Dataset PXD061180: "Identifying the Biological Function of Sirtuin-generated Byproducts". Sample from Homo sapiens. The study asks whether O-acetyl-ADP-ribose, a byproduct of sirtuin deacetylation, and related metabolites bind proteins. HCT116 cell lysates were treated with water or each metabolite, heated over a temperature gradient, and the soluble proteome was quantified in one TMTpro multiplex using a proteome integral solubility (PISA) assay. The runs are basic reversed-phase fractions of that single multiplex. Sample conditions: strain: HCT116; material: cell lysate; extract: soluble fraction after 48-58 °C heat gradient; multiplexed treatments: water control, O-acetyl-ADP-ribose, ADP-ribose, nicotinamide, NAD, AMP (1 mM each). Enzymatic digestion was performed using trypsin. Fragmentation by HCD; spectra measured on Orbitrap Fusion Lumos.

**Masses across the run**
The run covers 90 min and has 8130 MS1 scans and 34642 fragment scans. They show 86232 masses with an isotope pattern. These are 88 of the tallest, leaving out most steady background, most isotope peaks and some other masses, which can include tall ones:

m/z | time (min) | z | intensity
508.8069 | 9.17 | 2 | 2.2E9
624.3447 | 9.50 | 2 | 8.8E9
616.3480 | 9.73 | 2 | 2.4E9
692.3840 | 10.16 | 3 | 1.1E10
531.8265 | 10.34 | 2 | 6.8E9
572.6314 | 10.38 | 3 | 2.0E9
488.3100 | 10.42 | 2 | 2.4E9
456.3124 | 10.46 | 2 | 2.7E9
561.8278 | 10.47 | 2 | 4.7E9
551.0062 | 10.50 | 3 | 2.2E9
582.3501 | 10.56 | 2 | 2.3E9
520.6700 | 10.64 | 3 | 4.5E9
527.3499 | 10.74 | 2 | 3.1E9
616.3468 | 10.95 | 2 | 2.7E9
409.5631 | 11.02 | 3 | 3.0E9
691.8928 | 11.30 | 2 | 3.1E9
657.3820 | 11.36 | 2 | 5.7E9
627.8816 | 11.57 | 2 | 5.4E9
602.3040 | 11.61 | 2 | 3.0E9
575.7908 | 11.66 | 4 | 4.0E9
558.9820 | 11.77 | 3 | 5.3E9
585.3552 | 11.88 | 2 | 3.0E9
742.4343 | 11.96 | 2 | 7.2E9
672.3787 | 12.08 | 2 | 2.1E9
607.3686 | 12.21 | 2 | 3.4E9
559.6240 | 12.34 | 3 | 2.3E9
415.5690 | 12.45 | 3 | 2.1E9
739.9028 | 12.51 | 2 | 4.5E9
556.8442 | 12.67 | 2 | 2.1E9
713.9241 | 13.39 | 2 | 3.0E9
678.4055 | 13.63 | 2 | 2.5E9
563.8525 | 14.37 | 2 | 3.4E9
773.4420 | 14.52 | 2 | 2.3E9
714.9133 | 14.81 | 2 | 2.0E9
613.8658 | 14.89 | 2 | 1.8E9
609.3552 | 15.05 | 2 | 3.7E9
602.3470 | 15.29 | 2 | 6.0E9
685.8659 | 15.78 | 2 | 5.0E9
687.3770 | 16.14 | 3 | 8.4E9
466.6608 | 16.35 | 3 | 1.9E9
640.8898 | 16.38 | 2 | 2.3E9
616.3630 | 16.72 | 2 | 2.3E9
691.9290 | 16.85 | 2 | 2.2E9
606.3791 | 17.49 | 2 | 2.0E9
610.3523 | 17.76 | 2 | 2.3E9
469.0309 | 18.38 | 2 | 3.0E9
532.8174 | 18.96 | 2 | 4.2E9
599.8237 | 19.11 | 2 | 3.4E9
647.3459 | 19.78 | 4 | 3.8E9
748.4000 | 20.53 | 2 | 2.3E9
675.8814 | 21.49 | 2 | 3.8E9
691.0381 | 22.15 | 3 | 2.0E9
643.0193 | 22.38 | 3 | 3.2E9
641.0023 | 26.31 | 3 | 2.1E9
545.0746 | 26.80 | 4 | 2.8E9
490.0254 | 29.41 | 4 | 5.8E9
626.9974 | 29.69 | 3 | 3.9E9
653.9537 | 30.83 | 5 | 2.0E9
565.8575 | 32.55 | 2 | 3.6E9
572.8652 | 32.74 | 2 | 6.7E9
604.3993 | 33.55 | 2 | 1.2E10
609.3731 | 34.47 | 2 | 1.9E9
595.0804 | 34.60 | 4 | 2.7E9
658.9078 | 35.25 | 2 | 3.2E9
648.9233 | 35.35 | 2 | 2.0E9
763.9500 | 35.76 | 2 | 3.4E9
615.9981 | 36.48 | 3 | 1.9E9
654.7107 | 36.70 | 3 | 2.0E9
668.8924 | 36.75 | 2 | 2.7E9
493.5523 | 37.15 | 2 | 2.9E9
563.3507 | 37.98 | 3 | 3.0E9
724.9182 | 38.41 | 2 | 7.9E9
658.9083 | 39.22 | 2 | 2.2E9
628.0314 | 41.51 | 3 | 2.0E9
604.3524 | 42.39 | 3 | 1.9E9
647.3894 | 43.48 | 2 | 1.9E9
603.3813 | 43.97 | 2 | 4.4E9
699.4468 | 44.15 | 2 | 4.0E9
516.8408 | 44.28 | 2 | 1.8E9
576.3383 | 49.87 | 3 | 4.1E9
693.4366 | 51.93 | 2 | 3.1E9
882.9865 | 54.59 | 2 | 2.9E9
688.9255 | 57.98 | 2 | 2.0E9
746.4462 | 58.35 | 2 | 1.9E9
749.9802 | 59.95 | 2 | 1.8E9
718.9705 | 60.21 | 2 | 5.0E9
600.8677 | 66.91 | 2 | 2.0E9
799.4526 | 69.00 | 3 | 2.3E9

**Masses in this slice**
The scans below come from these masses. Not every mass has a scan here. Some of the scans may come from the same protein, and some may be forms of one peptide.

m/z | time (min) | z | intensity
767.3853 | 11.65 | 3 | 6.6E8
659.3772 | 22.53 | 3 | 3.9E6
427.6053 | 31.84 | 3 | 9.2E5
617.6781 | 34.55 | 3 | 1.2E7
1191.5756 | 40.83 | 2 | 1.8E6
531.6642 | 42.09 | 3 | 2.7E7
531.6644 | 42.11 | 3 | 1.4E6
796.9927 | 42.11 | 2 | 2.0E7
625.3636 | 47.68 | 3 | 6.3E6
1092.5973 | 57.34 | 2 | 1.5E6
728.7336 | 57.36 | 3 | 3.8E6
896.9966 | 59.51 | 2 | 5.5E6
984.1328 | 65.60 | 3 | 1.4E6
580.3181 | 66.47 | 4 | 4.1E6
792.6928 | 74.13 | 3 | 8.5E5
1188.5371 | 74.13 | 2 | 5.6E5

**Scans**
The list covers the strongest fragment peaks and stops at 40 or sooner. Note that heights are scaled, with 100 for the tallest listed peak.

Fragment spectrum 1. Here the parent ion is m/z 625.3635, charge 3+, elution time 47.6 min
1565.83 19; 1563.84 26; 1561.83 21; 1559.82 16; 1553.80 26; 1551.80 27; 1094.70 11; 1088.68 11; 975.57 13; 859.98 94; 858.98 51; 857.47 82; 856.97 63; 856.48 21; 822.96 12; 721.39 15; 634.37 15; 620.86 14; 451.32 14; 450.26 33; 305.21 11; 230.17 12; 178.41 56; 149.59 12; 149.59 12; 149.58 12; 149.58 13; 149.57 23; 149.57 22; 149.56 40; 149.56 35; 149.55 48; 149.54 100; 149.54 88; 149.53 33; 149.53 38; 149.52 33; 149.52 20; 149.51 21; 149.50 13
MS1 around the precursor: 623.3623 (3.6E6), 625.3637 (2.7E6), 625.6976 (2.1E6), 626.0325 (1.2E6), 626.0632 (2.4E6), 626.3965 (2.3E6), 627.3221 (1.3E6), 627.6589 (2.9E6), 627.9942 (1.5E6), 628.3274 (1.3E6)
Interpretation: unidentified

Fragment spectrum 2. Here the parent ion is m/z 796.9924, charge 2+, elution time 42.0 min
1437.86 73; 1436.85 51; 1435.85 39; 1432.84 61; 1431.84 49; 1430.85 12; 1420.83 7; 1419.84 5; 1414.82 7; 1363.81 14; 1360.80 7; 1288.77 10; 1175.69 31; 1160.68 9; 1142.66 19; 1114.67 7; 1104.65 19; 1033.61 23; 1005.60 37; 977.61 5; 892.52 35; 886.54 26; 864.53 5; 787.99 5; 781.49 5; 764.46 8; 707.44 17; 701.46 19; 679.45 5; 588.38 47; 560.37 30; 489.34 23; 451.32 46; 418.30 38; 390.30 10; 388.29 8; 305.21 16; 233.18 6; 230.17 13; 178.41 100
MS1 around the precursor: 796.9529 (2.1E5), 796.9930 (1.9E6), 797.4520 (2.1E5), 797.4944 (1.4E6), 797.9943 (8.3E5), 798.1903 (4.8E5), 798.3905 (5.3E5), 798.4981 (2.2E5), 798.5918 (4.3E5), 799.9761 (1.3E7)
Interpretation: [TMTpro]-LAAFGQLHK[TMTpro], probability 0.99
Protein: Interleukin enhancer-binding factor 3 (ILF3, Q12906)
What each peak is: 451.32: y1 +K[TMTpro]; 588.38: y2 +H; 701.46: y3 +L; 886.54: y5 +GQ; 1033.61: y6 +F; 1104.65: y7 +A; 1175.69: y8 +A; 418.30: b1 +[TMTpro]-L; 489.34: b2 +A; 560.37: b3 +A; 707.44: b4 +F; 764.46: b5 +G; 892.52: b6 +Q; 1005.60: b7 +L; 1142.66: b8 +H; 390.30: a1; 679.45: a4; 864.53: a6; 977.61: a7; 1114.67: a8; 787.99: prec-H2O²⁺; 305.21: intact tag

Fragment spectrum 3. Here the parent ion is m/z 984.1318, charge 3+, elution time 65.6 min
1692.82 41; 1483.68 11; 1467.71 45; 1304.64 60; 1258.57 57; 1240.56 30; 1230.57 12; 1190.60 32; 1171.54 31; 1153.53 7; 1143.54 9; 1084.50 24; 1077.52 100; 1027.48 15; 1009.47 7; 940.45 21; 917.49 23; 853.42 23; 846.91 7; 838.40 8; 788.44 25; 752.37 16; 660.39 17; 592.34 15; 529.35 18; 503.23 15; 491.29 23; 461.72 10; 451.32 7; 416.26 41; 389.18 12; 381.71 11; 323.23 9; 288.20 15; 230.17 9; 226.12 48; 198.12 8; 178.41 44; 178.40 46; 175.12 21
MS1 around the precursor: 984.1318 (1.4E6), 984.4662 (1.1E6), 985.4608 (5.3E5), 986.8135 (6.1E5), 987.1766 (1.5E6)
Interpretation: [TMTpro]-WTC[Carbamidomethyl]TSSGSSPQYNIC[Carbamidomethyl]EQMIQIR, probability 0.99
Protein: Cytoplasmic FMR1-interacting protein 1 (CYFIP1, Q7L576)
What each peak is: 175.12: y1 +R; 288.20: y2 +I; 416.26: y3 +Q; 529.35: y4 +I; 660.39: y5 +M; 788.44: y6 +Q; 917.49: y7 +E; 1077.52: y8 +C[Carbamidomethyl]; 1190.60: y9 +I; 1304.64: y10 +N; 1467.71: y11 +Y; 1692.82: y13 +PQ; 846.91: y13²⁺; 491.29: b1 +[TMTpro]-W; 592.34: b2 +T; 752.37: b3 +C[Carbamidomethyl]; 853.42: b4 +T; 940.45: b5 +S; 1027.48: b6 +S; 1084.50: b7 +G; 1171.54: b8 +S; 1258.57: b9 +S; 1483.68: b11 +PQ; 838.40: y13-NH3²⁺; 1009.47: b6-H2O; 1153.53: b8-H2O; 1240.56: b9-H2O; 1143.54: a8; 1230.57: a9; 198.12: internal-PQ-CO; 226.12: internal-PQ; 389.18: internal-PQY; 503.23: internal-PQYN

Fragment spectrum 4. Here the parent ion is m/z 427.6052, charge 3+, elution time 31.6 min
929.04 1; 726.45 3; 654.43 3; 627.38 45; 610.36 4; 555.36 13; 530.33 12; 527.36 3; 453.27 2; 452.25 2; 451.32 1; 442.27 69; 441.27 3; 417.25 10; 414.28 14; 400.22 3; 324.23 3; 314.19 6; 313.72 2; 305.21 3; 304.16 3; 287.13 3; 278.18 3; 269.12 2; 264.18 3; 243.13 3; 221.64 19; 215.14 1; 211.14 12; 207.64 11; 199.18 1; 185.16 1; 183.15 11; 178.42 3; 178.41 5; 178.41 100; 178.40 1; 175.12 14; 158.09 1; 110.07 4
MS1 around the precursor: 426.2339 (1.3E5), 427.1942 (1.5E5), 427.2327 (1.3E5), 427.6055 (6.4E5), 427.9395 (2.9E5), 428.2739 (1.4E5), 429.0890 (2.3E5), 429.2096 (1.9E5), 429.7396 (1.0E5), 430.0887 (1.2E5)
Interpretation: [TMTpro]-HLVPLIER, probability 0.99
Protein: Cytoplasmic FMR1-interacting protein 1 (CYFIP1, Q7L576) (or a close relative)
What each peak is: 175.12: y1 +R; 304.16: y2 +E; 417.25: y3 +I; 530.33: y4 +L; 627.38: y5 +P; 314.19: y5²⁺; 726.45: y6 +V; 442.27: b1 +[TMTpro]-H; 221.64: b1²⁺; 555.36: b2 +L; 278.18: b2²⁺; 654.43: b3 +V; 158.09: y1-NH3; 287.13: y2-NH3; 400.22: y3-NH3; 610.36: y5-NH3; 414.28: a1; 527.36: a2; 183.15: internal-PL-CO; 211.14: internal-PL; 215.14: internal-IE-CO; 243.13: internal-IE; 324.23: internal-PLI; 453.27: internal-PLIE; 110.07: imm(H); 305.21: intact tag

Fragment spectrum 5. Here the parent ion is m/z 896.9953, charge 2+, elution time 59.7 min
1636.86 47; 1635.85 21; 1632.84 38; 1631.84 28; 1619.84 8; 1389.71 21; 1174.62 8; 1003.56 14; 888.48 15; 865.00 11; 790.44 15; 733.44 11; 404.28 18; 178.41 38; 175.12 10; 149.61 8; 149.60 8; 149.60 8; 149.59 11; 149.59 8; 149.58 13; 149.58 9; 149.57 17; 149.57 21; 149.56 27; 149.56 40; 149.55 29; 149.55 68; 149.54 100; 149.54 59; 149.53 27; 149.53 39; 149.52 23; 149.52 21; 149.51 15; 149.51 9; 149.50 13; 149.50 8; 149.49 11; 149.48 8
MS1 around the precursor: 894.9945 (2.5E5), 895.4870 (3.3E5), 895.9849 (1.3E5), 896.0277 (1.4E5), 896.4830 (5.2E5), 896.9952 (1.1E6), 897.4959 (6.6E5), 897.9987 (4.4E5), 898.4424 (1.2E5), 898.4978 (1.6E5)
Interpretation: unassigned

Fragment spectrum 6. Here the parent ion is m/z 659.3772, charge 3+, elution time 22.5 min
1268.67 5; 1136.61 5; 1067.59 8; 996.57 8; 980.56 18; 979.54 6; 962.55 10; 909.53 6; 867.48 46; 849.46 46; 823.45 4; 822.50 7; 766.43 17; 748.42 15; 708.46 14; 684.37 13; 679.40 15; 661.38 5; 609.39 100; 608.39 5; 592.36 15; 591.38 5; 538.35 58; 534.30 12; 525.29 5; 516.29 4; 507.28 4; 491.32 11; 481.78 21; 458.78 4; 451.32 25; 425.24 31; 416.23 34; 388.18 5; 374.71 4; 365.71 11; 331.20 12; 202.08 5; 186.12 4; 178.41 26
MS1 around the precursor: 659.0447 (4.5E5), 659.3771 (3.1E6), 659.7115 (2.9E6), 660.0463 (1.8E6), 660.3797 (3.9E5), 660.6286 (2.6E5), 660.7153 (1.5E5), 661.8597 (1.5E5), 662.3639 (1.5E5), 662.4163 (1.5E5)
Interpretation: [TMTpro]-SVTSSTISSNVASK[TMTpro], probability 0.99
Protein: Keratin, type II cytoskeletal 2 epidermal (KRT2, P35908) (or a close relative), a common contaminant
What each peak is: 451.32: y1 +K[TMTpro]; 538.35: y2 +S; 609.39: y3 +A; 708.46: y4 +V; 822.50: y5 +N; 909.53: y6 +S; 996.57: y7 +S; 491.32: b2 +[TMTpro]-SV; 592.36: b3 +T; 679.40: b4 +S; 766.43: b5 +S; 867.48: b6 +T; 980.56: b7 +I; 1067.59: b8 +S; 1268.67: b10 +SN; 591.38: y3-H2O; 979.54: y7-NH3; 684.37: y11-NH3²⁺; 661.38: b4-H2O; 748.42: b5-H2O; 849.46: b6-H2O; 962.55: b7-H2O; 1136.61: b9-H2O; 202.08: internal-SN; 388.18: internal-SSNV

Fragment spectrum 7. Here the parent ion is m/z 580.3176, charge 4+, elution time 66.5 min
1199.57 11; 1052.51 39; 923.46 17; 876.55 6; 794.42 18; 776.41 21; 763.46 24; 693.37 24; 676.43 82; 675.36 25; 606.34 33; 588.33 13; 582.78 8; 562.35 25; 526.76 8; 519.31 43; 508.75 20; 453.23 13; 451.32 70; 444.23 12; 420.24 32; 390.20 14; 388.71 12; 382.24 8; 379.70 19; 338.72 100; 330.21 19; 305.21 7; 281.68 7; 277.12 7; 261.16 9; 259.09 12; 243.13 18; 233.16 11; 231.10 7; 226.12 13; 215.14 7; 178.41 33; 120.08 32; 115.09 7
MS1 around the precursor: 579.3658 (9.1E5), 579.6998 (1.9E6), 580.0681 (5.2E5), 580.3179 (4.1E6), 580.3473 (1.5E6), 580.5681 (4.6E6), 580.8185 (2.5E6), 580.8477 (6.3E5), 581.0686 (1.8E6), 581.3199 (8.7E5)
Interpretation: [TMTpro]-DVSSTEEFLELSPQK[TMTpro] at M+1, probability 0.99
Protein: Gigaxonin (GAN, Q9H2C0)
What each peak is: 451.32: y1 +K[TMTpro]; 676.43: y3 +PQ; 338.72: y3²⁺; 763.46: y4 +S; 382.24: y4²⁺; 876.55: y5 +L; 420.24: b1 +[TMTpro]-D; 519.31: b2 +V; 606.34: b3 +S; 693.37: b4 +S; 794.42: b5 +T; 923.46: b6 +E; 1052.51: b7 +E; 1199.57: b8 +F; 562.35: y2-NH3; 281.68: y2-NH3²⁺; 330.21: y3-NH3²⁺; 588.33: b3-H2O; 675.36: b4-H2O; 776.41: b5-H2O; 215.14: internal-LE-CO; 226.12: internal-PQ; 231.10: internal-TE; 233.16: internal-FL-CO; 243.13: internal-LE; 259.09: internal-EE; 261.16: internal-FL; 277.12: internal-EF; 390.20: internal-EFL; 120.08: imm(F); 305.21: intact tag

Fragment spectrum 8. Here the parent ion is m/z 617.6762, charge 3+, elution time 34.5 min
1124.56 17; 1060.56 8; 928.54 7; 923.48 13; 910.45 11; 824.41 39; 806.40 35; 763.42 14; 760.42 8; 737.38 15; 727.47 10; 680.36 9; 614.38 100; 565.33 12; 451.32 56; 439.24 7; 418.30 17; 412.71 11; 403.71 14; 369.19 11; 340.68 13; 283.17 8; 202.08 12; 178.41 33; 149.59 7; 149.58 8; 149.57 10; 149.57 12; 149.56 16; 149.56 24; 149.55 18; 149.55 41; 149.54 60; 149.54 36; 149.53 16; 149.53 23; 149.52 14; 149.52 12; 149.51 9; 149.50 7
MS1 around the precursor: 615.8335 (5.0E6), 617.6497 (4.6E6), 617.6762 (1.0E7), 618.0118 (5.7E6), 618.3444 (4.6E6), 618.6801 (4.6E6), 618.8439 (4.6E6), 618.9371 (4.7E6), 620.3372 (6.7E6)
Interpretation: [TMTpro]-LM[Oxidation]DGSVSNIYK[TMTpro], probability 0.99
Protein: Cytoplasmic FMR1-interacting protein 1 (CYFIP1, Q7L576)
What each peak is: 451.32: y1 +K[TMTpro]; 614.38: y2 +Y; 727.47: y3 +I; 928.54: y5 +SN; 418.30: b1 +[TMTpro]-L; 565.33: b2 +M[Oxidation]; 680.36: b3 +D; 737.38: b4 +G; 824.41: b5 +S; 923.48: b6 +V; 1124.56: b8 +SN; 760.42: b5-CH4SO; 806.40: b5-H2O; 1060.56: b8-CH4SO; 202.08: internal-SN

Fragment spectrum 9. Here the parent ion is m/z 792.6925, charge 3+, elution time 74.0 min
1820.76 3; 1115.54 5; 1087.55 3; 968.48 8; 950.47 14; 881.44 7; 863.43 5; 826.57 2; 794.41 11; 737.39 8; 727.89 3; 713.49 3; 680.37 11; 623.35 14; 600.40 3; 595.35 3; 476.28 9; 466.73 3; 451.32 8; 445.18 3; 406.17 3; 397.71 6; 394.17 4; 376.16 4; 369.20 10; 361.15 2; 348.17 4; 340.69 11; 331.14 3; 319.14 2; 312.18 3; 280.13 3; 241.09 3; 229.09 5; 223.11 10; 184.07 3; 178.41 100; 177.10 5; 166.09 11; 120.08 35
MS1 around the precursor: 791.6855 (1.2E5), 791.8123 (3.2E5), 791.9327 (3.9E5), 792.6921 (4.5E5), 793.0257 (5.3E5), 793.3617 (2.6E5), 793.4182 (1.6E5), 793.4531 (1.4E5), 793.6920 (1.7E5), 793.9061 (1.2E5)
Interpretation: [TMTpro]-GGGFGGGSSFGGGSGFSGGGFGGGGF, probability 0.90
Protein: Keratin, type II cytoskeletal 2 epidermal (KRT2, P35908) (or a close relative), a common contaminant
What each peak is: 166.09: y1 +F; 223.11: y2 +G; 280.13: y3 +G; 394.17: y5 +GG; 476.28: b3 +[TMTpro]-GGG; 623.35: b4 +F; 680.37: b5 +G; 737.39: b6 +G; 794.41: b7 +G; 881.44: b8 +S; 968.48: b9 +S; 1115.54: b10 +F; 319.14: y4-H2O; 863.43: b8-H2O; 950.47: b9-H2O; 595.35: a4; 1087.55: a10; 229.09: internal-GGGG; 120.08: imm(F)

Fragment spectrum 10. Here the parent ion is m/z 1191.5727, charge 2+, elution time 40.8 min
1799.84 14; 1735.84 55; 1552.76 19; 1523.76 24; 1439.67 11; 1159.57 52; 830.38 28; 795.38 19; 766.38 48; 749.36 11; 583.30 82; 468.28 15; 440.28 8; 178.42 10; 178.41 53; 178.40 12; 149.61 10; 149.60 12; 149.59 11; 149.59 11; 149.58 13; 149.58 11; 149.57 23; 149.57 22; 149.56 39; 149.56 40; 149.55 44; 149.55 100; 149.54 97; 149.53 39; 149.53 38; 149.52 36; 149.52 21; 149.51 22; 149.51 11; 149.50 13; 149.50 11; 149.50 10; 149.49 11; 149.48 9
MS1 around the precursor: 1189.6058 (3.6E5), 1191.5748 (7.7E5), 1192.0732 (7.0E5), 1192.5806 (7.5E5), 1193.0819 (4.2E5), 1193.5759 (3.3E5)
Interpretation: [TMTpro]-YDPDANTWTALPPM[Oxidation]NEAR, probability 0.90
Protein: Gigaxonin (GAN, Q9H2C0)
What each peak is: 830.38: y7; 1799.84: y16; 468.28: b1 +[TMTpro]-Y; 583.30: b2 +D; 795.38: b4 +PD; 1439.67: b10; 1552.76: b11 +L; 766.38: y7-CH4SO; 1523.76: y14-CH4SO; 1735.84: y16-CH4SO; 440.28: a1; 1159.57: prec-CH4SO²⁺

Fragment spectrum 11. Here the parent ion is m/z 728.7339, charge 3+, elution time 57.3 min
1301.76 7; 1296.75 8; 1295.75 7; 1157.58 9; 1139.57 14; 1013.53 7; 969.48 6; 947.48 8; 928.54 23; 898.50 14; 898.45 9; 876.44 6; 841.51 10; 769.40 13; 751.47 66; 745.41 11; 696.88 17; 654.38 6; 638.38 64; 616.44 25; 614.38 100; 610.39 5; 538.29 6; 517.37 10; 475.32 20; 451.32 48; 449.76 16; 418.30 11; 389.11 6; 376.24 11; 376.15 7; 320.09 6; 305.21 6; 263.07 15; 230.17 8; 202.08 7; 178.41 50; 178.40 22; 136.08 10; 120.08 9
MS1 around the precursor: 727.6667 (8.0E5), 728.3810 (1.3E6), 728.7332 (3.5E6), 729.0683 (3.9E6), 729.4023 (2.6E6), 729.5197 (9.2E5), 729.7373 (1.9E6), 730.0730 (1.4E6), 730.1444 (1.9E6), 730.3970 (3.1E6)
Compared with scan 8, this peptide measures about 333.17 Da heavier. The peaks in common include that scan's y1, y2 and y5. Moved by the same mass: scan 8's b1 to 751.47 (b4 here), b2 to 898.50 (b5 here), b3 to 1013.53 (b6 here), b5 to 1157.58 (b8 here).
Interpretation: [TMTpro]-GLYLM[Oxidation]DGSVSNIYK[TMTpro], probability 0.99
Protein: Cytoplasmic FMR1-interacting protein 1 (CYFIP1, Q7L576)
What each peak is: 451.32: y1 +K[TMTpro]; 614.38: y2 +Y; 841.51: y4 +NI; 928.54: y5 +S; 475.32: b2 +[TMTpro]-GL; 638.38: b3 +Y; 751.47: b4 +L; 898.50: b5 +M[Oxidation]; 1013.53: b6 +D; 1157.58: b8 +GS; 1139.57: b8-H2O; 610.39: a3; 202.08: internal-SN; 263.07: internal-M[Oxidation]D; 320.09: internal-M[Oxidation]DG; 376.15: internal-LM[Oxidation]D; 136.08: imm(Y); 305.21: intact tag

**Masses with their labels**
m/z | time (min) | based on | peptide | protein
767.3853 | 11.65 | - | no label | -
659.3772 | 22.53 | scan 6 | [TMTpro]-SVTSSTISSNVASK[TMTpro] | KRT2 (or a close relative), a contaminant
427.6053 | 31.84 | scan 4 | [TMTpro]-HLVPLIER | CYFIP1 (or a close relative)
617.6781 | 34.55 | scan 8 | [TMTpro]-LM[Oxidation]DGSVSNIYK[TMTpro] | CYFIP1
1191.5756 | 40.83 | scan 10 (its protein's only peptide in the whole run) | [TMTpro]-YDPDANTWTALPPM[Oxidation]NEAR | GAN (rests on one peptide)
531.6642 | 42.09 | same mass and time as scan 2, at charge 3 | [TMTpro]-LAAFGQLHK[TMTpro] | ILF3
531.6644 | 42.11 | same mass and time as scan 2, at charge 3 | [TMTpro]-LAAFGQLHK[TMTpro] | ILF3
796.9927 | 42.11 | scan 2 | [TMTpro]-LAAFGQLHK[TMTpro] | ILF3
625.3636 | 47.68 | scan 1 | no label | -
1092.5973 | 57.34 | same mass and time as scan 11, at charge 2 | [TMTpro]-GLYLM[Oxidation]DGSVSNIYK[TMTpro] | CYFIP1
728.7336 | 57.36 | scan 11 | [TMTpro]-GLYLM[Oxidation]DGSVSNIYK[TMTpro] | CYFIP1
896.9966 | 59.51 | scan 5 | no label | -
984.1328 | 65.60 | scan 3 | [TMTpro]-WTC[Carbamidomethyl]TSSGSSPQYNIC[Carbamidomethyl]EQMIQIR | CYFIP1
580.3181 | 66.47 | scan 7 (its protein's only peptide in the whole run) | [TMTpro]-DVSSTEEFLELSPQK[TMTpro] at M+1 | GAN (rests on one peptide)
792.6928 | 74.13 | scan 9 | [TMTpro]-GGGFGGGSSFGGGSGFSGGGFGGGGF | KRT2 (or a close relative), a contaminant
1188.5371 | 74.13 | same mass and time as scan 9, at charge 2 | [TMTpro]-GGGFGGGSSFGGGSGFSGGGFGGGGF | KRT2 (or a close relative), a contaminant

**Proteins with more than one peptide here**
- Scans 3, 4, 8 and 11: 4 peptides of Cytoplasmic FMR1-interacting protein 1 (CYFIP1, Q7L576). These scans cover residues 270-283, 332-353 and 1058-1065 of its 1253 residues. 1 of the peptides could also come from a close relative.
- Scans 6 and 9: 2 peptides of Keratin, type II cytoskeletal 2 epidermal (KRT2, P35908), a common contaminant. These scans cover residues 93-118 and 502-515 of its 639 residues.
- Scans 7 and 10: 2 peptides of Gigaxonin (GAN, Q9H2C0). These scans cover residues 163-177 and 347-364 of its 597 residues.